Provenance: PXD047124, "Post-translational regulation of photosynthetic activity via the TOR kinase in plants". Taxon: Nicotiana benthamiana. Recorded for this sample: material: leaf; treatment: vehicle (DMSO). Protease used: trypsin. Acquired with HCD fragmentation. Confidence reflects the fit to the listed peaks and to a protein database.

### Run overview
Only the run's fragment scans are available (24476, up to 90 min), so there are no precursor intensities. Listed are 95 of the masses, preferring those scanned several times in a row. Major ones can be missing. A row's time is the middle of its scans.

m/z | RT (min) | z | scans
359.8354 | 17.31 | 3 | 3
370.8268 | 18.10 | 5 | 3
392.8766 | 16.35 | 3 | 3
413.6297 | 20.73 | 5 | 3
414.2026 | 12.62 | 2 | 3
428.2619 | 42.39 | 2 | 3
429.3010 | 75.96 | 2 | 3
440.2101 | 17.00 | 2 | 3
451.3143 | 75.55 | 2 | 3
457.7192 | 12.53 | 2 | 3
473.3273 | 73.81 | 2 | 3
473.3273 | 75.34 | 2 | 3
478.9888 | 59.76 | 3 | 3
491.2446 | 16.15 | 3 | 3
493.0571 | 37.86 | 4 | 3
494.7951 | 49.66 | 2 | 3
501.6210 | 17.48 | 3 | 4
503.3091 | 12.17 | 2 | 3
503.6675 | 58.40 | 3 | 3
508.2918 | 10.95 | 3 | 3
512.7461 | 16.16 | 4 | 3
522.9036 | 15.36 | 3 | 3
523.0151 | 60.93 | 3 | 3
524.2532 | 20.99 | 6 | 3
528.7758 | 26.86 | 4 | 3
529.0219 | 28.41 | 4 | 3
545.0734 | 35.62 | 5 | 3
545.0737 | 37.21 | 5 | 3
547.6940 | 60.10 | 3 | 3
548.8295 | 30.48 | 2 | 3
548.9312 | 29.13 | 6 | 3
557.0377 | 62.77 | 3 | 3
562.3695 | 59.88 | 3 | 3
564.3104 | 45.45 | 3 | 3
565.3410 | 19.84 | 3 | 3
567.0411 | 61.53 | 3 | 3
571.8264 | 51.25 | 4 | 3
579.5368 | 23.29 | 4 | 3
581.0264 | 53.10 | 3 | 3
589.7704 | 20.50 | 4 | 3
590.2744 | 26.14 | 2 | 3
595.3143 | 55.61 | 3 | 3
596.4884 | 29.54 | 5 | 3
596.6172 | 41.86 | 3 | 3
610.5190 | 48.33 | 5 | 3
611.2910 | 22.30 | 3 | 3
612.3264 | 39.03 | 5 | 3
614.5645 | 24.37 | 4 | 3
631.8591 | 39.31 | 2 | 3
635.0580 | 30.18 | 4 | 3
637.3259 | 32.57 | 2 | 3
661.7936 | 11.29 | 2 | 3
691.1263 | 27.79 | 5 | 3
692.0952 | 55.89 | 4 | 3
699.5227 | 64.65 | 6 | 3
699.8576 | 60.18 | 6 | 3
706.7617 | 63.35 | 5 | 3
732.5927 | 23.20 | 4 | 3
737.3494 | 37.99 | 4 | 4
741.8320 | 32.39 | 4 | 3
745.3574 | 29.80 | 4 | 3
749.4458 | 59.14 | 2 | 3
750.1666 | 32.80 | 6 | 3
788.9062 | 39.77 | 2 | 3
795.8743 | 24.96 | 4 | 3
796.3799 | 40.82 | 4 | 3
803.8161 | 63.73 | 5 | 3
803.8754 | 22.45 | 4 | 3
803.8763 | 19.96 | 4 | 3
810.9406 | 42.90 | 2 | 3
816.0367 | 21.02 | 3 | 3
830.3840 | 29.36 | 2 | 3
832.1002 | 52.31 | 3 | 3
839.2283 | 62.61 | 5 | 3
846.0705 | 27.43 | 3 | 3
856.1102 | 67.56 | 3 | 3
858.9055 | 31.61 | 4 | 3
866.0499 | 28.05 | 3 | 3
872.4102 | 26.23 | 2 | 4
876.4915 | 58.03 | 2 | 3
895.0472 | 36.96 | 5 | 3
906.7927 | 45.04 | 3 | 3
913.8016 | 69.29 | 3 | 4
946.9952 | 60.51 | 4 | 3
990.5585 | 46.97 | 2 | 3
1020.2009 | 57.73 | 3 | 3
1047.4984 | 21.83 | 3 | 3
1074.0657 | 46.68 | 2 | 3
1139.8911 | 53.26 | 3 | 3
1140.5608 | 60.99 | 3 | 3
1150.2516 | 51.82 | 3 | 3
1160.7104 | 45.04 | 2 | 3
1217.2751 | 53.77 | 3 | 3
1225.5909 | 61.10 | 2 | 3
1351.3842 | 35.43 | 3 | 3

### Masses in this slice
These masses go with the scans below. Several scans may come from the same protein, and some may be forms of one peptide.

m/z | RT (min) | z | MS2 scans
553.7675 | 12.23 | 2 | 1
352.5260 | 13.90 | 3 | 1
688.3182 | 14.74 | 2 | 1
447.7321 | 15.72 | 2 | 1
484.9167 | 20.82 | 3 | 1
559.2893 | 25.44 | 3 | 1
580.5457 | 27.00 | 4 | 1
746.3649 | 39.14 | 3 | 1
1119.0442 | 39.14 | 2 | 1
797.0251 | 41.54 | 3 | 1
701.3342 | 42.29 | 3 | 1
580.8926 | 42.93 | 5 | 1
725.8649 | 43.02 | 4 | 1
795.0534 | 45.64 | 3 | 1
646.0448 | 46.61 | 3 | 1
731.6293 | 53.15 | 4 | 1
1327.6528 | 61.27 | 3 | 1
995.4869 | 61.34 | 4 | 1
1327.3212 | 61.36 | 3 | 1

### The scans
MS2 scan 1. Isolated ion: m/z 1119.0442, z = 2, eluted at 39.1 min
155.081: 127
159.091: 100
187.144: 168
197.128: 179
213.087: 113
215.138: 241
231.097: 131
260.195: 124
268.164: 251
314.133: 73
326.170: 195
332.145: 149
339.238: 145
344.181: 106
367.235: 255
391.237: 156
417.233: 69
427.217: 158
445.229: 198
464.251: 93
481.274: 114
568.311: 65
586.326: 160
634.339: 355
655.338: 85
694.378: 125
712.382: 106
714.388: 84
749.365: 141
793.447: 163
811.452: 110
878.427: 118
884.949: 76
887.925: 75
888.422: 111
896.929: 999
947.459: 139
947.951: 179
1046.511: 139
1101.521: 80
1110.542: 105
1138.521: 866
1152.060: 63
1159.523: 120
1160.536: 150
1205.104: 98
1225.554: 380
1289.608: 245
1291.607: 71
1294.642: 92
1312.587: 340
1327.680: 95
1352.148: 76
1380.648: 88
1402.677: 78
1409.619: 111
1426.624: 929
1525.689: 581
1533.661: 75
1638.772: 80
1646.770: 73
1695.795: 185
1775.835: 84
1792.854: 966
Candidate sequences:
- LTETPGLVNSSPYEDGWMIK | 0.99
Source protein: Glycine cleavage system H protein (LOC104248742, A0A1U7YX88, Nicotiana sylvestris)
Ions assigned:
155.081: 127 internal PG
159.091: 100 imm(W)
187.144: 168 a2
197.128: 179 b2-18
213.087: 113 internal TE-18
215.138: 241 b2
231.097: 131 internal TE
260.195: 124 y2
268.164: 251 internal PGL
314.133: 73 internal TET-18
326.170: 195 b3-18
332.145: 149 internal TET
339.238: 145 unassigned
344.181: 106 b3
367.235: 255 internal PGLV
391.237: 156 y3
417.233: 69 a4
427.217: 158 b4-18
445.229: 198 b4
464.251: 93 unassigned
481.274: 114 internal PGLVN
568.311: 65 internal PGLVNS
586.326: 160 unassigned
634.339: 355 y5
655.338: 85 unassigned
694.378: 125 b7-18
712.382: 106 b7
714.388: 84 unassigned
749.365: 141 y6
793.447: 163 b8-18
811.452: 110 b8
878.427: 118 unassigned
884.949: 76 unassigned
887.925: 75 y16-18^2
888.422: 111 y16-17^2
896.929: 999 y16^2
947.459: 139 y17^2
947.951: 179 unassigned
1046.511: 139 unassigned
1101.521: 80 unassigned
1110.542: 105 precursor-17^2
1138.521: 866 y9
1152.060: 63 unassigned
1159.523: 120 unassigned
1160.536: 150 unassigned
1205.104: 98 unassigned
1225.554: 380 y10
1289.608: 245 unassigned
1291.607: 71 unassigned
1294.642: 92 unassigned
1312.587: 340 y11
1327.680: 95 unassigned
1352.148: 76 unassigned
1380.648: 88 unassigned
1402.677: 78 unassigned
1409.619: 111 y12-17
1426.624: 929 y12
1525.689: 581 y13
1533.661: 75 unassigned
1638.772: 80 y14
1646.770: 73 unassigned
1695.795: 185 y15
1775.835: 84 y16-17
1792.854: 966 y16

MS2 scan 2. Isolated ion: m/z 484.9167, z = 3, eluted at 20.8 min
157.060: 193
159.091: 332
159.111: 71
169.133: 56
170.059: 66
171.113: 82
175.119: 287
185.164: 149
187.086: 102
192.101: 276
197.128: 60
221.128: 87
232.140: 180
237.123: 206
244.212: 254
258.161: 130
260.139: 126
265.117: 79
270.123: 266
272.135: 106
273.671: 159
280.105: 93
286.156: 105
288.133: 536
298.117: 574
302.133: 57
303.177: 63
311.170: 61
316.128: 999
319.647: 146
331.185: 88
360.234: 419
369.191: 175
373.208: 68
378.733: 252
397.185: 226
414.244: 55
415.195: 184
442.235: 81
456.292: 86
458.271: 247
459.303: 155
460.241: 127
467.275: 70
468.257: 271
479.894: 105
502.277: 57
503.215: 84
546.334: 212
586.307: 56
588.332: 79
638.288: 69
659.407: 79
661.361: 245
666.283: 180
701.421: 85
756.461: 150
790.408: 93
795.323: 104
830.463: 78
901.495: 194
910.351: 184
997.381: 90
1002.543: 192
Candidate sequences:
- YTWTAEIKSPEK | 0.99
Source protein: BAG family molecular chaperone regulator 7 (LOC104242761, A0A1U7XVV9, Nicotiana sylvestris)
Ions assigned:
157.060: 193 unassigned
159.091: 332 imm(W)
159.111: 71 unassigned
169.133: 56 unassigned
170.059: 66 unassigned
171.113: 82 unassigned
175.119: 287 unassigned
185.164: 149 unassigned
187.086: 102 unassigned
192.101: 276 unassigned
197.128: 60 unassigned
221.128: 87 unassigned
232.140: 180 unassigned
237.123: 206 a2
244.212: 254 unassigned
258.161: 130 unassigned
260.139: 126 unassigned
265.117: 79 b2
270.123: 266 unassigned
272.135: 106 unassigned
273.671: 159 unassigned
280.105: 93 unassigned
286.156: 105 y5-17^2
288.133: 536 unassigned
298.117: 574 unassigned
302.133: 57 unassigned
303.177: 63 unassigned
311.170: 61 unassigned
316.128: 999 unassigned
319.647: 146 unassigned
331.185: 88 unassigned
360.234: 419 unassigned
369.191: 175 unassigned
373.208: 68 y3
378.733: 252 unassigned
397.185: 226 unassigned
414.244: 55 unassigned
415.195: 184 unassigned
442.235: 81 y4-18
456.292: 86 unassigned
458.271: 247 unassigned
459.303: 155 unassigned
460.241: 127 y4
467.275: 70 unassigned
468.257: 271 unassigned
479.894: 105 unassigned
502.277: 57 unassigned
503.215: 84 unassigned
546.334: 212 unassigned
586.307: 56 y10-17^2
588.332: 79 y5
638.288: 69 unassigned
659.407: 79 unassigned
661.361: 245 unassigned
666.283: 180 unassigned
701.421: 85 y6
756.461: 150 unassigned
790.408: 93 unassigned
795.323: 104 unassigned
830.463: 78 y7
901.495: 194 y8
910.351: 184 unassigned
997.381: 90 unassigned
1002.543: 192 y9

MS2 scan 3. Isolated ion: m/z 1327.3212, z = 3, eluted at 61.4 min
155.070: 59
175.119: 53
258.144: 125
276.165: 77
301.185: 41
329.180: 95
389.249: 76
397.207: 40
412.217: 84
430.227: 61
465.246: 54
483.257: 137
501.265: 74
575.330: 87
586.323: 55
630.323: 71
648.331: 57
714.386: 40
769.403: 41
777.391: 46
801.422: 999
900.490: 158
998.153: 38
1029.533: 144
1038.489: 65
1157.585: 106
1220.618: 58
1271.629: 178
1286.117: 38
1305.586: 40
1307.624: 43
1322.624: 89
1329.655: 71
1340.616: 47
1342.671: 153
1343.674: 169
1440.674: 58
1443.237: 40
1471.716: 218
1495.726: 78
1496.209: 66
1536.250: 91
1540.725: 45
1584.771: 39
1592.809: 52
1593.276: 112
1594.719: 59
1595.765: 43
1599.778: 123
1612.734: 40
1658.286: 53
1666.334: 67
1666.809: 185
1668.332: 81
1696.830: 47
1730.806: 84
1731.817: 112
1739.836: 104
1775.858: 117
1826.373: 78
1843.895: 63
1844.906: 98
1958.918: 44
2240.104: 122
Candidate sequences: no reliable match

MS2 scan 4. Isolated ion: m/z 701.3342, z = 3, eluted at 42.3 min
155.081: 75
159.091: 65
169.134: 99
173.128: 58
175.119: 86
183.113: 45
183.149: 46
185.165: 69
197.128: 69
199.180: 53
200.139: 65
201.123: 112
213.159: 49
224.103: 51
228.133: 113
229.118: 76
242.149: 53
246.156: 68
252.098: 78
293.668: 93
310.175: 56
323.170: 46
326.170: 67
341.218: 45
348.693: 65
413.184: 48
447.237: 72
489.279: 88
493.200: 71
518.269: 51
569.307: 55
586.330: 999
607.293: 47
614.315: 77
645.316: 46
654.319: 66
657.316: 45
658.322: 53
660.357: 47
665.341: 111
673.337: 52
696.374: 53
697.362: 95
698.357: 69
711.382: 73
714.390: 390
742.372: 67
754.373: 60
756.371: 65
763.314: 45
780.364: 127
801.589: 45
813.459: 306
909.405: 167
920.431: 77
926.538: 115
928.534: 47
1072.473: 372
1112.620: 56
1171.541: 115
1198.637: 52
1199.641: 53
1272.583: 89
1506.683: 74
Candidate sequences:
- NGPVEVSFTVYEDFAHYK | 0.99
Source protein: Cathepsin B-like (LOC104235278, A0A1U7XLD0, Nicotiana sylvestris)
Ions assigned:
155.081: 75 unassigned
159.091: 65 unassigned
169.134: 99 unassigned
173.128: 58 unassigned
175.119: 86 unassigned
183.113: 45 unassigned
183.149: 46 unassigned
185.165: 69 unassigned
197.128: 69 unassigned
199.180: 53 unassigned
200.139: 65 unassigned
201.123: 112 unassigned
213.159: 49 unassigned
224.103: 51 unassigned
228.133: 113 unassigned
229.118: 76 unassigned
242.149: 53 unassigned
246.156: 68 unassigned
252.098: 78 b3-17
293.668: 93 unassigned
310.175: 56 y2
323.170: 46 unassigned
326.170: 67 internal PVE
341.218: 45 unassigned
348.693: 65 unassigned
413.184: 48 unassigned
447.237: 72 y3
489.279: 88 unassigned
493.200: 71 unassigned
518.269: 51 y4
569.307: 55 unassigned
586.330: 999 unassigned
607.293: 47 unassigned
614.315: 77 unassigned
645.316: 46 unassigned
654.319: 66 unassigned
657.316: 45 unassigned
658.322: 53 unassigned
660.357: 47 unassigned
665.341: 111 y5
673.337: 52 unassigned
696.374: 53 unassigned
697.362: 95 unassigned
698.357: 69 unassigned
711.382: 73 unassigned
714.390: 390 unassigned
742.372: 67 unassigned
754.373: 60 unassigned
756.371: 65 unassigned
763.314: 45 unassigned
780.364: 127 y6
801.589: 45 unassigned
813.459: 306 unassigned
909.405: 167 y7
920.431: 77 unassigned
926.538: 115 unassigned
928.534: 47 unassigned
1072.473: 372 y8
1112.620: 56 unassigned
1171.541: 115 y9
1198.637: 52 unassigned
1199.641: 53 unassigned
1272.583: 89 y10
1506.683: 74 y12

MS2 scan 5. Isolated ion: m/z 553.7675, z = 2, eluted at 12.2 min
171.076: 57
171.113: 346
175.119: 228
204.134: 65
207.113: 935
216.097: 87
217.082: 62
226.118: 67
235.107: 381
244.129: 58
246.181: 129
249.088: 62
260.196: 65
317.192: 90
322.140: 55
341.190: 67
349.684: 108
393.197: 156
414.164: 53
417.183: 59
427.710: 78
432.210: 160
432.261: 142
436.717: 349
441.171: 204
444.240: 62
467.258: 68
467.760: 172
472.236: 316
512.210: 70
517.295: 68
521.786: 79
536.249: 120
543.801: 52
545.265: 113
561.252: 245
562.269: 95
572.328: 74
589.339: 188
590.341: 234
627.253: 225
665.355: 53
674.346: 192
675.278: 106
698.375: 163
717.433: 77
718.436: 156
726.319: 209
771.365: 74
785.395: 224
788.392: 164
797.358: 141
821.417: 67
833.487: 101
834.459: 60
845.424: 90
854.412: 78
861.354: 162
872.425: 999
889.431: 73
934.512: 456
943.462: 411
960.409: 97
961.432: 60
Candidate sequences:
- YASSHEWVK | 0.99
Source protein: Glycine cleavage system H protein (LOC104248742, A0A1U7YX88, Nicotiana sylvestris)
Ions assigned:
171.076: 57 unassigned
171.113: 346 unassigned
175.119: 228 unassigned
204.134: 65 unassigned
207.113: 935 a2
216.097: 87 unassigned
217.082: 62 unassigned
226.118: 67 unassigned
235.107: 381 b2
244.129: 58 unassigned
246.181: 129 y2
249.088: 62 unassigned
260.196: 65 unassigned
317.192: 90 unassigned
322.140: 55 b3
341.190: 67 unassigned
349.684: 108 y5^2
393.197: 156 y6^2
414.164: 53 unassigned
417.183: 59 unassigned
427.710: 78 y7-18^2
432.210: 160 unassigned
432.261: 142 y3
436.717: 349 y7^2
441.171: 204 internal SSHE
444.240: 62 unassigned
467.258: 68 unassigned
467.760: 172 unassigned
472.236: 316 y8^2
512.210: 70 unassigned
517.295: 68 unassigned
521.786: 79 unassigned
536.249: 120 unassigned
543.801: 52 unassigned
545.265: 113 unassigned
561.252: 245 unassigned
562.269: 95 unassigned
572.328: 74 unassigned
589.339: 188 unassigned
590.341: 234 unassigned
627.253: 225 unassigned
665.355: 53 unassigned
674.346: 192 unassigned
675.278: 106 b6
698.375: 163 unassigned
717.433: 77 unassigned
718.436: 156 unassigned
726.319: 209 unassigned
771.365: 74 unassigned
785.395: 224 y6
788.392: 164 unassigned
797.358: 141 unassigned
821.417: 67 unassigned
833.487: 101 unassigned
834.459: 60 unassigned
845.424: 90 unassigned
854.412: 78 y7-18
861.354: 162 b7
872.425: 999 y7
889.431: 73 unassigned
934.512: 456 unassigned
943.462: 411 y8
960.409: 97 unassigned
961.432: 60 unassigned

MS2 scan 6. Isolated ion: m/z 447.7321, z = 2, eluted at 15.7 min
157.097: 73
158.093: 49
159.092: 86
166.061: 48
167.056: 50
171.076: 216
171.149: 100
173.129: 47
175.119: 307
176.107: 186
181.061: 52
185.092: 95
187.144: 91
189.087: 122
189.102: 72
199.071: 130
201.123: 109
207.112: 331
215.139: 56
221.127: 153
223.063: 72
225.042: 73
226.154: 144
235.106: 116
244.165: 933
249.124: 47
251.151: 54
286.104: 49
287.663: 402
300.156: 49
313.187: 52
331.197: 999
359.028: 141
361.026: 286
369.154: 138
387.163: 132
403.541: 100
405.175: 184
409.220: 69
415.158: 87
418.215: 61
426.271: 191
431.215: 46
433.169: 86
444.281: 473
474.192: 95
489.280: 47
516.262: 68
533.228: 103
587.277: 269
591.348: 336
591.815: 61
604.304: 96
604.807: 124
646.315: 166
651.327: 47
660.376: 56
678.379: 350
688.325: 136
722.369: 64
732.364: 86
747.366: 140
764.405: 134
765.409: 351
Candidate sequences:
- ESSFLSPK | 0.99
Source protein: BAG family molecular chaperone regulator 7 (LOC104242761, A0A1U7XVV9, Nicotiana sylvestris)
Ions assigned:
157.097: 73 internal SP-28
158.093: 49 unassigned
159.092: 86 unassigned
166.061: 48 unassigned
167.056: 50 unassigned
171.076: 216 unassigned
171.149: 100 unassigned
173.129: 47 internal LS-28
175.119: 307 unassigned
176.107: 186 unassigned
181.061: 52 unassigned
185.092: 95 internal SP
187.144: 91 unassigned
189.087: 122 a2
189.102: 72 unassigned
199.071: 130 b2-18
201.123: 109 internal LS
207.112: 331 internal SF-28
215.139: 56 unassigned
221.127: 153 unassigned
223.063: 72 unassigned
225.042: 73 unassigned
226.154: 144 y2-18
235.106: 116 internal SF
244.165: 933 y2
249.124: 47 unassigned
251.151: 54 unassigned
286.104: 49 b3-18
287.663: 402 y5-17^2
300.156: 49 unassigned
313.187: 52 y3-18
331.197: 999 y3
359.028: 141 unassigned
361.026: 286 unassigned
369.154: 138 unassigned
387.163: 132 unassigned
403.541: 100 unassigned
405.175: 184 unassigned
409.220: 69 unassigned
415.158: 87 unassigned
418.215: 61 unassigned
426.271: 191 y4-18
431.215: 46 unassigned
433.169: 86 b4-18
444.281: 473 y4
474.192: 95 unassigned
489.280: 47 unassigned
516.262: 68 unassigned
533.228: 103 unassigned
587.277: 269 unassigned
591.348: 336 y5
591.815: 61 unassigned
604.304: 96 unassigned
604.807: 124 unassigned
646.315: 166 unassigned
651.327: 47 unassigned
660.376: 56 unassigned
678.379: 350 y6
688.325: 136 unassigned
722.369: 64 unassigned
732.364: 86 unassigned
747.366: 140 unassigned
764.405: 134 unassigned
765.409: 351 y7

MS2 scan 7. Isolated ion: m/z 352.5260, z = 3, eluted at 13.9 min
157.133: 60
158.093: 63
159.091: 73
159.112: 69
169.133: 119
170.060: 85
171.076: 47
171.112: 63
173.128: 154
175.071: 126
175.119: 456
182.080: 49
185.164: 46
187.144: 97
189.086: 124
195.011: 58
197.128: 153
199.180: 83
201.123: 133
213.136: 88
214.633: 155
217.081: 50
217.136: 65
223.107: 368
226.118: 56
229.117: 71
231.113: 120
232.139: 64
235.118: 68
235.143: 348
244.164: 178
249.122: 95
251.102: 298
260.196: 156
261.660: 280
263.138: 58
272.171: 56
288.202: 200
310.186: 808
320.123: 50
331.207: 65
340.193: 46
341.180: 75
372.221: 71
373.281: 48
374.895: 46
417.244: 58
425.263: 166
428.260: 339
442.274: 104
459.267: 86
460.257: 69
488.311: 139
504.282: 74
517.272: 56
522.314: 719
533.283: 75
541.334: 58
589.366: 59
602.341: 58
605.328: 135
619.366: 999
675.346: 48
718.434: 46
Candidate sequences:
- SSYVPPHLR | 0.99
Source protein: RNA helicase (LOC104220496, A0A1U7W4Y3, Nicotiana sylvestris)
Ions assigned:
157.133: 60 unassigned
158.093: 63 y1-17
159.091: 73 unassigned
159.112: 69 unassigned
169.133: 119 internal VP-28
170.060: 85 unassigned
171.076: 47 unassigned
171.112: 63 unassigned
173.128: 154 unassigned
175.071: 126 b2
175.119: 456 y1
182.080: 49 unassigned
185.164: 46 unassigned
187.144: 97 unassigned
189.086: 124 unassigned
195.011: 58 unassigned
197.128: 153 internal VP
199.180: 83 unassigned
201.123: 133 unassigned
213.136: 88 y3^2
214.633: 155 unassigned
217.081: 50 unassigned
217.136: 65 unassigned
223.107: 368 internal SY-28
226.118: 56 unassigned
229.117: 71 unassigned
231.113: 120 unassigned
232.139: 64 unassigned
235.118: 68 internal PH
235.143: 348 internal YV-28
244.164: 178 unassigned
249.122: 95 unassigned
251.102: 298 internal SY
260.196: 156 unassigned
261.660: 280 y4^2
263.138: 58 internal YV
272.171: 56 unassigned
288.202: 200 y2
310.186: 808 y5^2
320.123: 50 b3-18
331.207: 65 unassigned
340.193: 46 unassigned
341.180: 75 unassigned
372.221: 71 unassigned
373.281: 48 unassigned
374.895: 46 unassigned
417.244: 58 unassigned
425.263: 166 y3
428.260: 339 unassigned
442.274: 104 unassigned
459.267: 86 unassigned
460.257: 69 unassigned
488.311: 139 unassigned
504.282: 74 unassigned
517.272: 56 unassigned
522.314: 719 y4
533.283: 75 unassigned
541.334: 58 unassigned
589.366: 59 unassigned
602.341: 58 y5-17
605.328: 135 unassigned
619.366: 999 y5
675.346: 48 unassigned
718.434: 46 y6

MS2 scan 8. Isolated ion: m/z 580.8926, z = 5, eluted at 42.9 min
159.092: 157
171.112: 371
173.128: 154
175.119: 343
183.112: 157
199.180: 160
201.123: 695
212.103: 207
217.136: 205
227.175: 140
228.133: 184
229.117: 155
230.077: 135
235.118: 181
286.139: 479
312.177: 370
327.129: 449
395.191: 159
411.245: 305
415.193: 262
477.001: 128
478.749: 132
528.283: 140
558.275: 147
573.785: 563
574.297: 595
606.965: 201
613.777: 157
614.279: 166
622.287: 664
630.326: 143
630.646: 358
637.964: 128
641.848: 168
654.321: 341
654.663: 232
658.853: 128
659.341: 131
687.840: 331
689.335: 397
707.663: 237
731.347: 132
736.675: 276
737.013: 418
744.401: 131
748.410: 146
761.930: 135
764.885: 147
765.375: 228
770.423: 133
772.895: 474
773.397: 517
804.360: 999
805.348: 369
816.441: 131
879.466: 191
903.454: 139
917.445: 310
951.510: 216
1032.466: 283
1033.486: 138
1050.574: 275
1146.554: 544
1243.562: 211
Candidate sequences:
- GLDIPHVSHVINFDLPNDIDDYVHR | 0.99
Source protein: RNA helicase (LOC104220496, A0A1U7W4Y3, Nicotiana sylvestris)
Ions assigned:
159.092: 157 unassigned
171.112: 371 b2
173.128: 154 unassigned
175.119: 343 y1
183.112: 157 unassigned
199.180: 160 unassigned
201.123: 695 unassigned
212.103: 207 unassigned
217.136: 205 unassigned
227.175: 140 unassigned
228.133: 184 unassigned
229.117: 155 unassigned
230.077: 135 unassigned
235.118: 181 unassigned
286.139: 479 b3
312.177: 370 y2
327.129: 449 internal PND
395.191: 159 unassigned
411.245: 305 y3
415.193: 262 y10^3
477.001: 128 unassigned
478.749: 132 b9^2
528.283: 140 b10^2
558.275: 147 internal PHVSH
573.785: 563 unassigned
574.297: 595 unassigned
606.965: 201 unassigned
613.777: 157 y10-17^2
614.279: 166 y10-17^2+i
622.287: 664 y10^2
630.326: 143 unassigned
630.646: 358 unassigned
637.964: 128 unassigned
641.848: 168 b12^2
654.321: 341 unassigned
654.663: 232 unassigned
658.853: 128 unassigned
659.341: 131 unassigned
687.840: 331 unassigned
689.335: 397 y5
707.663: 237 unassigned
731.347: 132 unassigned
736.675: 276 unassigned
737.013: 418 unassigned
744.401: 131 unassigned
748.410: 146 unassigned
761.930: 135 unassigned
764.885: 147 unassigned
765.375: 228 unassigned
770.423: 133 unassigned
772.895: 474 b14^2
773.397: 517 b14^2+i
804.360: 999 y6
805.348: 369 unassigned
816.441: 131 unassigned
879.466: 191 unassigned
903.454: 139 unassigned
917.445: 310 y7
951.510: 216 unassigned
1032.466: 283 y8
1033.486: 138 unassigned
1050.574: 275 unassigned
1146.554: 544 unassigned
1243.562: 211 y10

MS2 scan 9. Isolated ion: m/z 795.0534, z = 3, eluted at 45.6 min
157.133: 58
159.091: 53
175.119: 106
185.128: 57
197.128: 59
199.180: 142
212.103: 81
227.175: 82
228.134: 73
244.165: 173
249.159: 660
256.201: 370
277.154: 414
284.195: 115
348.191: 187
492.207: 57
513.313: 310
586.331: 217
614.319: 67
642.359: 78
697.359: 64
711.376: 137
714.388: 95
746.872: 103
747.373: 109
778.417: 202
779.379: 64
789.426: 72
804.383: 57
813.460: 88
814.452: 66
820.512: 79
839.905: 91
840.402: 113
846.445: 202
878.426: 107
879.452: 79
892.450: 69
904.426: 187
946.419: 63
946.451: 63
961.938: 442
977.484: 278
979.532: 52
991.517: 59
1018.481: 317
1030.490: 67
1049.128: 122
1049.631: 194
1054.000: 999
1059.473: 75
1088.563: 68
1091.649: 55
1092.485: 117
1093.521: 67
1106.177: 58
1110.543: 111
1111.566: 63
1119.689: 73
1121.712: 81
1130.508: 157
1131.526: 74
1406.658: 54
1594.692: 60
Candidate sequences:
- YLALDEADRMLDMGFEPQIR | 0.99
Source protein: RNA helicase (LOC104220496, A0A1U7W4Y3, Nicotiana sylvestris)
Ions assigned:
157.133: 58 internal LA-28
159.091: 53 unassigned
175.119: 106 y1
185.128: 57 internal LA
197.128: 59 unassigned
199.180: 142 unassigned
212.103: 81 unassigned
227.175: 82 unassigned
228.134: 73 unassigned
244.165: 173 unassigned
249.159: 660 a2
256.201: 370 unassigned
277.154: 414 b2
284.195: 115 unassigned
348.191: 187 b3
492.207: 57 unassigned
513.313: 310 y4
586.331: 217 unassigned
614.319: 67 unassigned
642.359: 78 y5
697.359: 64 unassigned
711.376: 137 unassigned
714.388: 95 unassigned
746.872: 103 y12^2
747.373: 109 y12^2+i
778.417: 202 unassigned
779.379: 64 unassigned
789.426: 72 y6
804.383: 57 y13^2
813.460: 88 unassigned
814.452: 66 unassigned
820.512: 79 unassigned
839.905: 91 y14^2
840.402: 113 y14^2+i
846.445: 202 y7
878.426: 107 unassigned
879.452: 79 unassigned
892.450: 69 unassigned
904.426: 187 y15^2
946.419: 63 unassigned
946.451: 63 unassigned
961.938: 442 y16^2
977.484: 278 y8
979.532: 52 unassigned
991.517: 59 unassigned
1018.481: 317 y17^2
1030.490: 67 b9-17
1049.128: 122 unassigned
1049.631: 194 unassigned
1054.000: 999 y18^2
1059.473: 75 unassigned
1088.563: 68 unassigned
1091.649: 55 unassigned
1092.485: 117 unassigned
1093.521: 67 unassigned
1106.177: 58 unassigned
1110.543: 111 y19^2
1111.566: 63 unassigned
1119.689: 73 unassigned
1121.712: 81 unassigned
1130.508: 157 unassigned
1131.526: 74 unassigned
1406.658: 54 b12
1594.692: 60 unassigned

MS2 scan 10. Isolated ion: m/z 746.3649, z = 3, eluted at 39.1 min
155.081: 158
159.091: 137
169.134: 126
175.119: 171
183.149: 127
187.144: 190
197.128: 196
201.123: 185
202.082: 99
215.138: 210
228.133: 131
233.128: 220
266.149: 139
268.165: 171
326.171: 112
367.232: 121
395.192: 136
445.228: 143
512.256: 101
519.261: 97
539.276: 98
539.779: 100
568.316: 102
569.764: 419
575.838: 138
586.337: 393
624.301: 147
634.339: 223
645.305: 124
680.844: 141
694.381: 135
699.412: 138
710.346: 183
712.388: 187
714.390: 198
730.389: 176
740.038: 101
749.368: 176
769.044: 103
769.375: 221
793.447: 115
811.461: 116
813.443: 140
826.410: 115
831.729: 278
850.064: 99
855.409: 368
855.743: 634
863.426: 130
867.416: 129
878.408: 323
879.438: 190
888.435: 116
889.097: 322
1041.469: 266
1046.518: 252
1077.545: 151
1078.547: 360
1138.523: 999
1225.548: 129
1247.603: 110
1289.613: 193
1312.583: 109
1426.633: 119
Same neutral mass as scan 1, in a different charge state and at about the same time. The peaks in common include that scan's b7, b8, y5, y6, y9, y10, y11 and y12.
Candidate sequences:
- LTETPGLVNSSPYEDGWMIK | 0.99
Source protein: Glycine cleavage system H protein (LOC104248742, A0A1U7YX88, Nicotiana sylvestris)
Ions assigned:
155.081: 158 unassigned
159.091: 137 imm(W)
169.134: 126 unassigned
175.119: 171 unassigned
183.149: 127 unassigned
187.144: 190 a2
197.128: 196 b2-18
201.123: 185 unassigned
202.082: 99 unassigned
215.138: 210 b2
228.133: 131 unassigned
233.128: 220 unassigned
266.149: 139 unassigned
268.165: 171 internal PGL
326.171: 112 b3-18
367.232: 121 internal PGLV
395.192: 136 unassigned
445.228: 143 b4
512.256: 101 unassigned
519.261: 97 unassigned
539.276: 98 unassigned
539.779: 100 unassigned
568.316: 102 unassigned
569.764: 419 y9^2
575.838: 138 unassigned
586.337: 393 unassigned
624.301: 147 unassigned
634.339: 223 y5
645.305: 124 unassigned
680.844: 141 unassigned
694.381: 135 b7-18
699.412: 138 unassigned
710.346: 183 unassigned
712.388: 187 b7
714.390: 198 unassigned
730.389: 176 unassigned
740.038: 101 unassigned
749.368: 176 y6
769.044: 103 unassigned
769.375: 221 unassigned
793.447: 115 b8-18
811.461: 116 b8
813.443: 140 unassigned
826.410: 115 unassigned
831.729: 278 unassigned
850.064: 99 unassigned
855.409: 368 unassigned
855.743: 634 unassigned
863.426: 130 unassigned
867.416: 129 unassigned
878.408: 323 y7
879.438: 190 unassigned
888.435: 116 unassigned
889.097: 322 unassigned
1041.469: 266 y8
1046.518: 252 unassigned
1077.545: 151 unassigned
1078.547: 360 unassigned
1138.523: 999 y9
1225.548: 129 y10
1247.603: 110 unassigned
1289.613: 193 unassigned
1312.583: 109 y11
1426.633: 119 y12

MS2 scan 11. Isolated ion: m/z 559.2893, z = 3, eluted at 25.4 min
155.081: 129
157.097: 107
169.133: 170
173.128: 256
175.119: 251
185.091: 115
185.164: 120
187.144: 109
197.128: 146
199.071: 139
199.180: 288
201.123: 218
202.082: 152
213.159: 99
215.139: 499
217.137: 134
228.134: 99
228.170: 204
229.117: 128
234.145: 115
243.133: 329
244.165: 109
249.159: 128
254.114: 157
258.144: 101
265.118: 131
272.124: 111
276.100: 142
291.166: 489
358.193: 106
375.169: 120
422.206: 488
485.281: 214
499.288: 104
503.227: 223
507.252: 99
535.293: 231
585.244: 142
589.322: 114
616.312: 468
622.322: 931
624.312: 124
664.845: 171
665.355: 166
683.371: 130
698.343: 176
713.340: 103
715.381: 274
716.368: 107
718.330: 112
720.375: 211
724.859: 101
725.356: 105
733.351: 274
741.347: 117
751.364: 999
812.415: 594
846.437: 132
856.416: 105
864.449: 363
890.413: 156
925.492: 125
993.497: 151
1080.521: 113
Candidate sequences:
- VKPSSPSELESLMGSK | 0.99
Source protein: Glycine cleavage system H protein (LOC104248742, A0A1U7YX88, Nicotiana sylvestris)
Ions assigned:
155.081: 129 unassigned
157.097: 107 internal PS-28
169.133: 170 unassigned
173.128: 256 internal SL-28
175.119: 251 unassigned
185.091: 115 internal PS
185.164: 120 unassigned
187.144: 109 unassigned
197.128: 146 unassigned
199.071: 139 unassigned
199.180: 288 unassigned
201.123: 218 internal SL
202.082: 152 unassigned
213.159: 99 unassigned
215.139: 499 internal EL-28
217.137: 134 unassigned
228.134: 99 unassigned
228.170: 204 b2
229.117: 128 unassigned
234.145: 115 y2
243.133: 329 internal EL
244.165: 109 unassigned
249.159: 128 unassigned
254.114: 157 internal PSS-18
258.144: 101 unassigned
265.118: 131 unassigned
272.124: 111 internal PSS
276.100: 142 internal MGS
291.166: 489 y3
358.193: 106 unassigned
375.169: 120 unassigned
422.206: 488 y4
485.281: 214 unassigned
499.288: 104 b5
503.227: 223 unassigned
507.252: 99 unassigned
535.293: 231 y5
585.244: 142 unassigned
589.322: 114 unassigned
616.312: 468 unassigned
622.322: 931 y6
624.312: 124 unassigned
664.845: 171 unassigned
665.355: 166 b7-18
683.371: 130 b7
698.343: 176 unassigned
713.340: 103 b14-17^2
715.381: 274 unassigned
716.368: 107 unassigned
718.330: 112 unassigned
720.375: 211 unassigned
724.859: 101 y14^2
725.356: 105 y14^2+i
733.351: 274 y7-18
741.347: 117 unassigned
751.364: 999 y7
812.415: 594 b8
846.437: 132 y8-18
856.416: 105 unassigned
864.449: 363 y8
890.413: 156 unassigned
925.492: 125 b9
993.497: 151 y9
1080.521: 113 y10

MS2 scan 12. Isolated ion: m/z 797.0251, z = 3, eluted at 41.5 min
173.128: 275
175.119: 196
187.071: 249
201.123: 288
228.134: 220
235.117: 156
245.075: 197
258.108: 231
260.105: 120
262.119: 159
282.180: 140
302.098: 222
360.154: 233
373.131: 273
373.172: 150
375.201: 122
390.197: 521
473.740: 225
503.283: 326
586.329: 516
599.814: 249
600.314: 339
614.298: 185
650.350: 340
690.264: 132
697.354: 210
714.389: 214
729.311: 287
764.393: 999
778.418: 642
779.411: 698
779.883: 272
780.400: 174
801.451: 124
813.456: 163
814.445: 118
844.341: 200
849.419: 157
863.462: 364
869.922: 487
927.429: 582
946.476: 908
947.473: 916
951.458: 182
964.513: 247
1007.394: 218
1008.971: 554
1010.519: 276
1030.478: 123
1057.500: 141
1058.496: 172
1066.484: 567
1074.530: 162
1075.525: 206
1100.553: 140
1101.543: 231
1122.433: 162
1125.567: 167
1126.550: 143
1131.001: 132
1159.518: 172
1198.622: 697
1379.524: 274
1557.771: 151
Candidate sequences:
- AGEDYDGGRDLDDFVNFINEK | 0.99
Source protein: protein disulfide-isomerase (LOC104210357, A0A1U7UN03, Nicotiana sylvestris)
Ions assigned:
173.128: 275 unassigned
175.119: 196 unassigned
187.071: 249 unassigned
201.123: 288 unassigned
228.134: 220 unassigned
235.117: 156 unassigned
245.075: 197 unassigned
258.108: 231 b3
260.105: 120 unassigned
262.119: 159 unassigned
282.180: 140 unassigned
302.098: 222 internal GED
360.154: 233 unassigned
373.131: 273 b4
373.172: 150 y3-17
375.201: 122 internal NFI
390.197: 521 y3
473.740: 225 unassigned
503.283: 326 y4
586.329: 516 unassigned
599.814: 249 unassigned
600.314: 339 unassigned
614.298: 185 unassigned
650.350: 340 y5
690.264: 132 b13^2
697.354: 210 unassigned
714.389: 214 unassigned
729.311: 287 unassigned
764.393: 999 y6
778.418: 642 unassigned
779.411: 698 unassigned
779.883: 272 unassigned
780.400: 174 unassigned
801.451: 124 unassigned
813.456: 163 unassigned
814.445: 118 unassigned
844.341: 200 unassigned
849.419: 157 unassigned
863.462: 364 y7
869.922: 487 y15^2
927.429: 582 y16^2
946.476: 908 unassigned
947.473: 916 unassigned
951.458: 182 unassigned
964.513: 247 unassigned
1007.394: 218 unassigned
1008.971: 554 y17^2
1010.519: 276 y8
1030.478: 123 unassigned
1057.500: 141 unassigned
1058.496: 172 unassigned
1066.484: 567 y18^2
1074.530: 162 unassigned
1075.525: 206 unassigned
1100.553: 140 unassigned
1101.543: 231 unassigned
1122.433: 162 unassigned
1125.567: 167 y9
1126.550: 143 unassigned
1131.001: 132 y19^2
1159.518: 172 y20^2
1198.622: 697 unassigned
1379.524: 274 b13
1557.771: 151 unassigned

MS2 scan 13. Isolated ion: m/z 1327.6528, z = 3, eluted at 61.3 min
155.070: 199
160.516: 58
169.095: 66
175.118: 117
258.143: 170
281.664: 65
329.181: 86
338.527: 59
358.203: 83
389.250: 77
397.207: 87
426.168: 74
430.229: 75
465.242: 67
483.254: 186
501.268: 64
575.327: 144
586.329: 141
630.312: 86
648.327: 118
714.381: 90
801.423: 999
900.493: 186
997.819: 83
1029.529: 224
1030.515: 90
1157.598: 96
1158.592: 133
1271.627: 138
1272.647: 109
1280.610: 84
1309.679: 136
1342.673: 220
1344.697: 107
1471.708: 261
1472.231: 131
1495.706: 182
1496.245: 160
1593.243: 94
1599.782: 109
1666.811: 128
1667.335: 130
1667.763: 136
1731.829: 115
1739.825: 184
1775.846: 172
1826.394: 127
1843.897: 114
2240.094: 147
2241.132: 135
Candidate sequences:
- SGLATAFFN[Deamidated]EGNLSMAKPLADLMQEANQEVPEWLTR isolated at M+1 | 0.45
- SGLATAFFNEGN[Deamidated]LSMAKPLADLMQEANQEVPEWLTR isolated at M+1 | 0.40
- something else | 0.15
Source protein: RNA helicase (LOC104220496, A0A1U7W4Y3, Nicotiana sylvestris)
Ions assigned for the leading candidate:
155.070: 199 unassigned
160.516: 58 unassigned
169.095: 66 unassigned
175.118: 117 y1
258.143: 170 b3
281.664: 65 unassigned
329.181: 86 b4
338.527: 59 unassigned
358.203: 83 unassigned
389.250: 77 y3
397.207: 87 internal PLAD
426.168: 74 unassigned
430.229: 75 b5
465.242: 67 unassigned
483.254: 186 b6-18
501.268: 64 b6
575.327: 144 y4
586.329: 141 unassigned
630.312: 86 b7-18
648.327: 118 b7
714.381: 90 unassigned
801.423: 999 y6
900.493: 186 y7
997.819: 83 unassigned
1029.529: 224 y8
1030.515: 90 unassigned
1157.598: 96 y9
1158.592: 133 y9+i
1271.627: 138 y10
1272.647: 109 unassigned
1280.610: 84 unassigned
1309.679: 136 unassigned
1342.673: 220 y11
1344.697: 107 unassigned
1471.708: 261 y12
1472.231: 131 unassigned
1495.706: 182 unassigned
1496.245: 160 unassigned
1593.243: 94 y28^2
1599.782: 109 y13
1666.811: 128 y29^2
1667.335: 130 unassigned
1667.763: 136 unassigned
1731.829: 115 y30-17^2
1739.825: 184 unassigned
1775.846: 172 y31^2
1826.394: 127 y32^2
1843.897: 114 y15
2240.094: 147 y19
2241.132: 135 unassigned

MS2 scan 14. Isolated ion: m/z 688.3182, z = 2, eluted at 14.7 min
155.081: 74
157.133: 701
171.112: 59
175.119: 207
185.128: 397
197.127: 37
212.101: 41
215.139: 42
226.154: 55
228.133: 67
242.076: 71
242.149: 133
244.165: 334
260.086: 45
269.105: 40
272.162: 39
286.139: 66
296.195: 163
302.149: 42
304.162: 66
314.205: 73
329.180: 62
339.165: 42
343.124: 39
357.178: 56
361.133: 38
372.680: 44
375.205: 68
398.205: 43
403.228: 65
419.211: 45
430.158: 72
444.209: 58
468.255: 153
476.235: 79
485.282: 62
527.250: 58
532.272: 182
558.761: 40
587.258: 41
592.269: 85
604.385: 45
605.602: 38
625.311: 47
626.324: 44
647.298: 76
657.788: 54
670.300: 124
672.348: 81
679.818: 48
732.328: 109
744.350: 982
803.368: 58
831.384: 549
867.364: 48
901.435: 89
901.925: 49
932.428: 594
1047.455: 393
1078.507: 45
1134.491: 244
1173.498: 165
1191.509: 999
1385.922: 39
Candidate sequences:
- ALGSDTSPDEVER | 0.99
Source protein: Calcium-binding allergen Ole e 8-like (LOC104231002, A0A1U7X6X3, Nicotiana sylvestris)
Ions assigned:
155.081: 74 unassigned
157.133: 701 a2
171.112: 59 internal LG
175.119: 207 y1
185.128: 397 b2
197.127: 37 unassigned
212.101: 41 unassigned
215.139: 42 unassigned
226.154: 55 unassigned
228.133: 67 unassigned
242.076: 71 internal GSD-18
242.149: 133 b3
244.165: 334 unassigned
260.086: 45 internal GSD
269.105: 40 unassigned
272.162: 39 unassigned
286.139: 66 internal TSP
296.195: 163 unassigned
302.149: 42 unassigned
304.162: 66 y2
314.205: 73 unassigned
329.180: 62 b4
339.165: 42 unassigned
343.124: 39 unassigned
357.178: 56 unassigned
361.133: 38 internal GSDT
372.680: 44 y6^2
375.205: 68 unassigned
398.205: 43 unassigned
403.228: 65 y3
419.211: 45 unassigned
430.158: 72 unassigned
444.209: 58 b5
468.255: 153 unassigned
476.235: 79 unassigned
485.282: 62 unassigned
527.250: 58 b6-18
532.272: 182 y4
558.761: 40 unassigned
587.258: 41 y11-18^2
592.269: 85 unassigned
604.385: 45 unassigned
605.602: 38 unassigned
625.311: 47 unassigned
626.324: 44 unassigned
647.298: 76 y5
657.788: 54 unassigned
670.300: 124 unassigned
672.348: 81 unassigned
679.818: 48 unassigned
732.328: 109 unassigned
744.350: 982 y6
803.368: 58 unassigned
831.384: 549 y7
867.364: 48 unassigned
901.435: 89 unassigned
901.925: 49 unassigned
932.428: 594 y8
1047.455: 393 y9
1078.507: 45 unassigned
1134.491: 244 y10
1173.498: 165 y11-18
1191.509: 999 y11
1385.922: 39 unassigned

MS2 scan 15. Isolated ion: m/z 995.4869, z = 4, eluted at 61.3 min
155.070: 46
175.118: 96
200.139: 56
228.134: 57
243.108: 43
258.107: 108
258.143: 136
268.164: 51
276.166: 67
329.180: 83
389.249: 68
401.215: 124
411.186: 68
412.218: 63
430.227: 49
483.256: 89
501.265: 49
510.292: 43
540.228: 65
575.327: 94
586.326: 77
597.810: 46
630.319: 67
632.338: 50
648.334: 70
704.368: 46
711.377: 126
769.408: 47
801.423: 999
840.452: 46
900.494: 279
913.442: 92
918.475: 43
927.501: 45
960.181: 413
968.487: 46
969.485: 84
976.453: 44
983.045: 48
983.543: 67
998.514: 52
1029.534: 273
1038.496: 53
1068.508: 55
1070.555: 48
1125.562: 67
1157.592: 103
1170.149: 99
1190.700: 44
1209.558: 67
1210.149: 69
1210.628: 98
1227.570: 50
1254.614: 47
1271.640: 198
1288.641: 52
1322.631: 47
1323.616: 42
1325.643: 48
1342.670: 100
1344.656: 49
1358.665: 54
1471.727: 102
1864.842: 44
Candidate sequences:
- SGLATAFFNEGNLSMAKPLADLMQEANQEVPEWLTR | 0.99
Source protein: RNA helicase (LOC104220496, A0A1U7W4Y3, Nicotiana sylvestris)
Ions assigned:
155.070: 46 unassigned
175.118: 96 y1
200.139: 56 internal AK
228.134: 57 internal NL
243.108: 43 internal NQ
258.107: 108 internal QE
258.143: 136 b3
268.164: 51 unassigned
276.166: 67 y2
329.180: 83 b4
389.249: 68 y3
401.215: 124 y6^2
411.186: 68 unassigned
412.218: 63 b5-18
430.227: 49 b5
483.256: 89 b6-18
501.265: 49 b6
510.292: 43 internal PLADL
540.228: 65 unassigned
575.327: 94 y4
586.326: 77 unassigned
597.810: 46 unassigned
630.319: 67 b7-18
632.338: 50 unassigned
648.334: 70 b7
704.368: 46 y5
711.377: 126 unassigned
769.408: 47 unassigned
801.423: 999 y6
840.452: 46 unassigned
900.494: 279 y7
913.442: 92 y15-18^2
918.475: 43 unassigned
927.501: 45 unassigned
960.181: 413 unassigned
968.487: 46 unassigned
969.485: 84 unassigned
976.453: 44 unassigned
983.045: 48 unassigned
983.543: 67 unassigned
998.514: 52 unassigned
1029.534: 273 y8
1038.496: 53 unassigned
1068.508: 55 unassigned
1070.555: 48 unassigned
1125.562: 67 unassigned
1157.592: 103 y9
1170.149: 99 unassigned
1190.700: 44 unassigned
1209.558: 67 b12
1210.149: 69 unassigned
1210.628: 98 unassigned
1227.570: 50 unassigned
1254.614: 47 b24^2
1271.640: 198 y10
1288.641: 52 unassigned
1322.631: 47 b13
1323.616: 42 unassigned
1325.643: 48 y11-17
1342.670: 100 y11
1344.656: 49 unassigned
1358.665: 54 unassigned
1471.727: 102 unassigned
1864.842: 44 unassigned

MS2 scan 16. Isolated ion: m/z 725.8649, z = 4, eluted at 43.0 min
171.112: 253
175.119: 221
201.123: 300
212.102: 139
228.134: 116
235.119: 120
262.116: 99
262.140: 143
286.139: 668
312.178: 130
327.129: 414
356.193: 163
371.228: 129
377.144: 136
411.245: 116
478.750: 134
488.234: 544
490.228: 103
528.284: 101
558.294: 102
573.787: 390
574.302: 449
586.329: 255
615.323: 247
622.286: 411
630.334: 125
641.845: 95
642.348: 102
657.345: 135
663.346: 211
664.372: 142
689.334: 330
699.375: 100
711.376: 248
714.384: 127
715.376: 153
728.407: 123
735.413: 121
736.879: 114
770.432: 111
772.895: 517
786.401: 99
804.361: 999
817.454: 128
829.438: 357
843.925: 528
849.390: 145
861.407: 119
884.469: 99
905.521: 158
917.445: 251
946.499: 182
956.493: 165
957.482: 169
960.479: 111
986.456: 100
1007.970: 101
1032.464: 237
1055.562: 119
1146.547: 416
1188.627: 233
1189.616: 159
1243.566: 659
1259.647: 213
Same neutral mass as scan 8, at another charge and at about the same time. Shared peaks include that scan's y2, y3, y5, y6, y7, y8, y10 and y10^2.
Candidate sequences:
- GLDIPHVSHVINFDLPNDIDDYVHR | 0.99
Source protein: RNA helicase (LOC104220496, A0A1U7W4Y3, Nicotiana sylvestris)
Ions assigned:
171.112: 253 b2
175.119: 221 y1
201.123: 300 unassigned
212.102: 139 internal PN
228.134: 116 internal IN
235.119: 120 internal PH
262.116: 99 internal NF
262.140: 143 unassigned
286.139: 668 b3
312.178: 130 y2
327.129: 414 internal PND
356.193: 163 unassigned
371.228: 129 unassigned
377.144: 136 internal NFD
411.245: 116 y3
478.750: 134 b9^2
488.234: 544 unassigned
490.228: 103 internal INFD
528.284: 101 b10^2
558.294: 102 unassigned
573.787: 390 unassigned
574.302: 449 unassigned
586.329: 255 unassigned
615.323: 247 b6-18
622.286: 411 y10^2
630.334: 125 unassigned
641.845: 95 b12^2
642.348: 102 b12^2+i
657.345: 135 internal PHVSHV
663.346: 211 unassigned
664.372: 142 unassigned
689.334: 330 y5
699.375: 100 unassigned
711.376: 248 unassigned
714.384: 127 unassigned
715.376: 153 b13^2
728.407: 123 unassigned
735.413: 121 unassigned
736.879: 114 unassigned
770.432: 111 unassigned
772.895: 517 b14^2
786.401: 99 unassigned
804.361: 999 y6
817.454: 128 unassigned
829.438: 357 b15^2
843.925: 528 unassigned
849.390: 145 unassigned
861.407: 119 unassigned
884.469: 99 unassigned
905.521: 158 unassigned
917.445: 251 y7
946.499: 182 unassigned
956.493: 165 b9
957.482: 169 unassigned
960.479: 111 unassigned
986.456: 100 unassigned
1007.970: 101 unassigned
1032.464: 237 y8
1055.562: 119 b10
1146.547: 416 unassigned
1188.627: 233 unassigned
1189.616: 159 unassigned
1243.566: 659 y10
1259.647: 213 unassigned

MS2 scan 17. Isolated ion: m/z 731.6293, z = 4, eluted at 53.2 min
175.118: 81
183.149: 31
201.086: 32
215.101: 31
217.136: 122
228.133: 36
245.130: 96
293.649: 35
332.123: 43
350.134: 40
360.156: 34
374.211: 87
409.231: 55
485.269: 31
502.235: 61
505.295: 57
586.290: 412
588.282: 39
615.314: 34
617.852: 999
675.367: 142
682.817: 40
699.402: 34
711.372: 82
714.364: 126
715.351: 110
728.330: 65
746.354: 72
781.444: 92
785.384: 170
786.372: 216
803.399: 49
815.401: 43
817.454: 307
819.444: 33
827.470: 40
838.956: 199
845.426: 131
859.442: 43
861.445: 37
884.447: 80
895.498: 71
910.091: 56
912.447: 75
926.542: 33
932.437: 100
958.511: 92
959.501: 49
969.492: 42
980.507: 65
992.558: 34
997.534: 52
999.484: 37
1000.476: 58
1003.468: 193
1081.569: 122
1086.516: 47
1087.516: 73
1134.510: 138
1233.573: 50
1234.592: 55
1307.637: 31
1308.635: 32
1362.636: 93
Candidate sequences:
- KSMVDELEAMLDVIDPQPGGRPISVAR | 0.90
Source protein: BAG family molecular chaperone regulator 7 (LOC104242761, A0A1U7XVV9, Nicotiana sylvestris)
Ions assigned:
175.118: 81 y1
183.149: 31 unassigned
201.086: 32 internal EA
215.101: 31 internal VD
217.136: 122 unassigned
228.133: 36 unassigned
245.130: 96 unassigned
293.649: 35 unassigned
332.123: 43 unassigned
350.134: 40 unassigned
360.156: 34 internal MLD
374.211: 87 unassigned
409.231: 55 unassigned
485.269: 31 unassigned
502.235: 61 b9^2
505.295: 57 y10^2
586.290: 412 unassigned
588.282: 39 unassigned
615.314: 34 unassigned
617.852: 999 y12^2
675.367: 142 y13^2
682.817: 40 unassigned
699.402: 34 unassigned
711.372: 82 unassigned
714.364: 126 unassigned
715.351: 110 unassigned
728.330: 65 unassigned
746.354: 72 unassigned
781.444: 92 y15^2
785.384: 170 b7-18
786.372: 216 b7-17
803.399: 49 b7
815.401: 43 unassigned
817.454: 307 unassigned
819.444: 33 unassigned
827.470: 40 unassigned
838.956: 199 y16^2
845.426: 131 unassigned
859.442: 43 unassigned
861.445: 37 unassigned
884.447: 80 unassigned
895.498: 71 y17^2
910.091: 56 unassigned
912.447: 75 unassigned
926.542: 33 unassigned
932.437: 100 b8
958.511: 92 unassigned
959.501: 49 unassigned
969.492: 42 unassigned
980.507: 65 unassigned
992.558: 34 y10-17
997.534: 52 unassigned
999.484: 37 unassigned
1000.476: 58 unassigned
1003.468: 193 b9
1081.569: 122 unassigned
1086.516: 47 unassigned
1087.516: 73 unassigned
1134.510: 138 b10
1233.573: 50 unassigned
1234.592: 55 unassigned
1307.637: 31 unassigned
1308.635: 32 unassigned
1362.636: 93 b12
Likely interfering peptide: MLVGMVDVIFSDVAQPDQAR (3+), giving b2 245.130, y3 374.211, y5 586.290, b7 746.354, b8 845.426, b9 958.511, y9 999.484, y10 1086.516, b12 1307.637

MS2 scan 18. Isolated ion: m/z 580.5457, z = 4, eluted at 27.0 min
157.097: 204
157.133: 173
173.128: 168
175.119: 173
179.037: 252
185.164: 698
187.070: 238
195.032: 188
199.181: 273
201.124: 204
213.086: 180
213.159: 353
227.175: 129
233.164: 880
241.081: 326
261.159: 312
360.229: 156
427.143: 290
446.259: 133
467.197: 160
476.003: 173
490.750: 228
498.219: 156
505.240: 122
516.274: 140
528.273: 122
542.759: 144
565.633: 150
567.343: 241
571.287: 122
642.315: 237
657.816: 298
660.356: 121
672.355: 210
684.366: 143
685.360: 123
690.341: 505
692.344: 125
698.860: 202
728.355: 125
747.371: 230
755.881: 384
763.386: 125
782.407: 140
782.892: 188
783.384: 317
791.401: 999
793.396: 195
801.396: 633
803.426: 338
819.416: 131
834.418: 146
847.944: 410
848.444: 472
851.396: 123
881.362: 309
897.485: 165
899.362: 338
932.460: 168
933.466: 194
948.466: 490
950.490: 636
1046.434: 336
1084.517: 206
Candidate sequences:
- [Gln->pyro-Glu]-QEEGVVIANLDADKHRDLGEK | 0.90
Source protein: protein disulfide-isomerase (LOC104210357, A0A1U7UN03, Nicotiana sylvestris)
Ions assigned:
157.097: 204 unassigned
157.133: 173 unassigned
173.128: 168 unassigned
175.119: 173 unassigned
179.037: 252 unassigned
185.164: 698 unassigned
187.070: 238 unassigned
195.032: 188 unassigned
199.181: 273 unassigned
201.124: 204 unassigned
213.086: 180 a2
213.159: 353 unassigned
227.175: 129 unassigned
233.164: 880 unassigned
241.081: 326 b2
261.159: 312 unassigned
360.229: 156 unassigned
427.143: 290 b4
446.259: 133 y4
467.197: 160 unassigned
476.003: 173 unassigned
490.750: 228 unassigned
498.219: 156 unassigned
505.240: 122 unassigned
516.274: 140 unassigned
528.273: 122 unassigned
542.759: 144 unassigned
565.633: 150 y15^3
567.343: 241 unassigned
571.287: 122 unassigned
642.315: 237 y11^2
657.816: 298 unassigned
660.356: 121 unassigned
672.355: 210 unassigned
684.366: 143 unassigned
685.360: 123 unassigned
690.341: 505 y12-17^2
692.344: 125 unassigned
698.860: 202 y12^2
728.355: 125 unassigned
747.371: 230 y13-17^2
755.881: 384 y13^2
763.386: 125 unassigned
782.407: 140 unassigned
782.892: 188 y14-17^2
783.384: 317 unassigned
791.401: 999 y14^2
793.396: 195 unassigned
801.396: 633 unassigned
803.426: 338 unassigned
819.416: 131 unassigned
834.418: 146 unassigned
847.944: 410 y15^2
848.444: 472 y15^2+i
851.396: 123 unassigned
881.362: 309 unassigned
897.485: 165 y16^2
899.362: 338 unassigned
932.460: 168 unassigned
933.466: 194 unassigned
948.466: 490 unassigned
950.490: 636 unassigned
1046.434: 336 unassigned
1084.517: 206 unassigned

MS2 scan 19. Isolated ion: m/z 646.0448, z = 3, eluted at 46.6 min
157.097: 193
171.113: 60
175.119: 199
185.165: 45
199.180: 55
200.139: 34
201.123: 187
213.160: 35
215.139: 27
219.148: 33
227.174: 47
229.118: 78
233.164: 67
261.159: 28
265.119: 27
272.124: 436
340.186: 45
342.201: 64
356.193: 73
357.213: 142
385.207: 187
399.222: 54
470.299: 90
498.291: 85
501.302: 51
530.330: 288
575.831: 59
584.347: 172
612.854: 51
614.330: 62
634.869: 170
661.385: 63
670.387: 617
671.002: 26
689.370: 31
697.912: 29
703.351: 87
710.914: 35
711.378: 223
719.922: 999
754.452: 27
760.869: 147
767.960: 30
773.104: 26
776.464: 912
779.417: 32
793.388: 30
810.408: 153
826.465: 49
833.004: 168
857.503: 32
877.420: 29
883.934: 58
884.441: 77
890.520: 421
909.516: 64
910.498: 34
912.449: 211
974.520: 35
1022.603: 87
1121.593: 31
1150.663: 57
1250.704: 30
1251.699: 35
Candidate sequences:
- GVDILVATPGRLVDLLER | 0.99
Source protein: RNA helicase (LOC104220496, A0A1U7W4Y3, Nicotiana sylvestris)
Ions assigned:
157.097: 193 b2
171.113: 60 internal VA
175.119: 199 y1
185.165: 45 internal LV-28
199.180: 55 internal IL-28
200.139: 34 unassigned
201.123: 187 internal DI-28
213.160: 35 internal LV
215.139: 27 unassigned
219.148: 33 unassigned
227.174: 47 internal IL
229.118: 78 internal DI
233.164: 67 unassigned
261.159: 28 unassigned
265.119: 27 unassigned
272.124: 436 b3
340.186: 45 unassigned
342.201: 64 internal DIL
356.193: 73 unassigned
357.213: 142 a4
385.207: 187 b4
399.222: 54 unassigned
470.299: 90 a5
498.291: 85 b5
501.302: 51 unassigned
530.330: 288 y4
575.831: 59 y10-17^2
584.347: 172 y10^2
612.854: 51 unassigned
614.330: 62 unassigned
634.869: 170 y11^2
661.385: 63 y12-18^2
670.387: 617 y12^2
671.002: 26 unassigned
689.370: 31 unassigned
697.912: 29 unassigned
703.351: 87 unassigned
710.914: 35 y13-18^2
711.378: 223 unassigned
719.922: 999 y13^2
754.452: 27 unassigned
760.869: 147 unassigned
767.960: 30 unassigned
773.104: 26 unassigned
776.464: 912 y14^2
779.417: 32 unassigned
793.388: 30 unassigned
810.408: 153 unassigned
826.465: 49 unassigned
833.004: 168 y15^2
857.503: 32 y7
877.420: 29 unassigned
883.934: 58 unassigned
884.441: 77 unassigned
890.520: 421 y16^2
909.516: 64 unassigned
910.498: 34 unassigned
912.449: 211 unassigned
974.520: 35 unassigned
1022.603: 87 unassigned
1121.593: 31 unassigned
1150.663: 57 y10-17
1250.704: 30 unassigned
1251.699: 35 y11-17

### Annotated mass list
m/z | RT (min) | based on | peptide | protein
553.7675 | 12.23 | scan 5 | YASSHEWVK | Glycine cleavage system H protein (A0A1U7YX88)
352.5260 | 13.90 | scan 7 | SSYVPPHLR | RNA helicase (A0A1U7W4Y3)
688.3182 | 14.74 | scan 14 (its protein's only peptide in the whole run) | ALGSDTSPDEVER | Calcium-binding allergen Ole e 8-like (A0A1U7X6X3) (rests on one peptide)
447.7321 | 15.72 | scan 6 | ESSFLSPK | BAG family molecular chaperone regulator 7 (A0A1U7XVV9)
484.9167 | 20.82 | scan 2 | YTWTAEIKSPEK | BAG family molecular chaperone regulator 7 (A0A1U7XVV9)
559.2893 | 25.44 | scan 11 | VKPSSPSELESLMGSK | Glycine cleavage system H protein (A0A1U7YX88)
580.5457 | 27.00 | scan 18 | [Gln->pyro-Glu]-QEEGVVIANLDADKHRDLGEK | protein disulfide-isomerase (A0A1U7UN03)
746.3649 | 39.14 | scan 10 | LTETPGLVNSSPYEDGWMIK | Glycine cleavage system H protein (A0A1U7YX88)
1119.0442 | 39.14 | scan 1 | LTETPGLVNSSPYEDGWMIK | Glycine cleavage system H protein (A0A1U7YX88)
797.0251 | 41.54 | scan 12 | AGEDYDGGRDLDDFVNFINEK | protein disulfide-isomerase (A0A1U7UN03)
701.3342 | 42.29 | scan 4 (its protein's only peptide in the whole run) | NGPVEVSFTVYEDFAHYK | Cathepsin B-like (A0A1U7XLD0) (rests on one peptide)
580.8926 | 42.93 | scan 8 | GLDIPHVSHVINFDLPNDIDDYVHR | RNA helicase (A0A1U7W4Y3)
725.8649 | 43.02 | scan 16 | GLDIPHVSHVINFDLPNDIDDYVHR | RNA helicase (A0A1U7W4Y3)
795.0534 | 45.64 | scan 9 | YLALDEADRMLDMGFEPQIR | RNA helicase (A0A1U7W4Y3)
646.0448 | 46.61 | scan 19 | GVDILVATPGRLVDLLER | RNA helicase (A0A1U7W4Y3)
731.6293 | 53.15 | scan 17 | KSMVDELEAMLDVIDPQPGGRPISVAR | BAG family molecular chaperone regulator 7 (A0A1U7XVV9)
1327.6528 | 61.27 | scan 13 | SGLATAFFN[Deamidated]EGNLSMAKPLADLMQEANQEVPEWLTR isolated at M+1 (uncertain) | RNA helicase (A0A1U7W4Y3)
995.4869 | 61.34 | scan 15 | SGLATAFFNEGNLSMAKPLADLMQEANQEVPEWLTR | RNA helicase (A0A1U7W4Y3)
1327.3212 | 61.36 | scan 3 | unlabelled | -

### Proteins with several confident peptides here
- Scans 1, 5, 10 and 11: 3 peptides of Glycine cleavage system H protein (LOC104248742, A0A1U7YX88, Nicotiana sylvestris). These scans cover residues 41-49 and 115-150 of its 162 residues.
- Scans 2, 6 and 17: 3 peptides of BAG family molecular chaperone regulator 7 (LOC104242761, A0A1U7XVV9, Nicotiana sylvestris). These scans cover residues 22-29, 132-143 and 342-368 of its 407 residues.
- Scans 7, 8, 9, 13, 15, 16 and 19: 5 peptides of RNA helicase (LOC104220496, A0A1U7W4Y3, Nicotiana sylvestris). These scans cover residues 32-40, 281-298, 308-327, 475-499 and 509-544 of its 610 residues.
- Scans 12 and 18: 2 peptides of protein disulfide-isomerase (LOC104210357, A0A1U7UN03, Nicotiana sylvestris). These scans cover residues 191-211 and 229-249 of its 359 residues.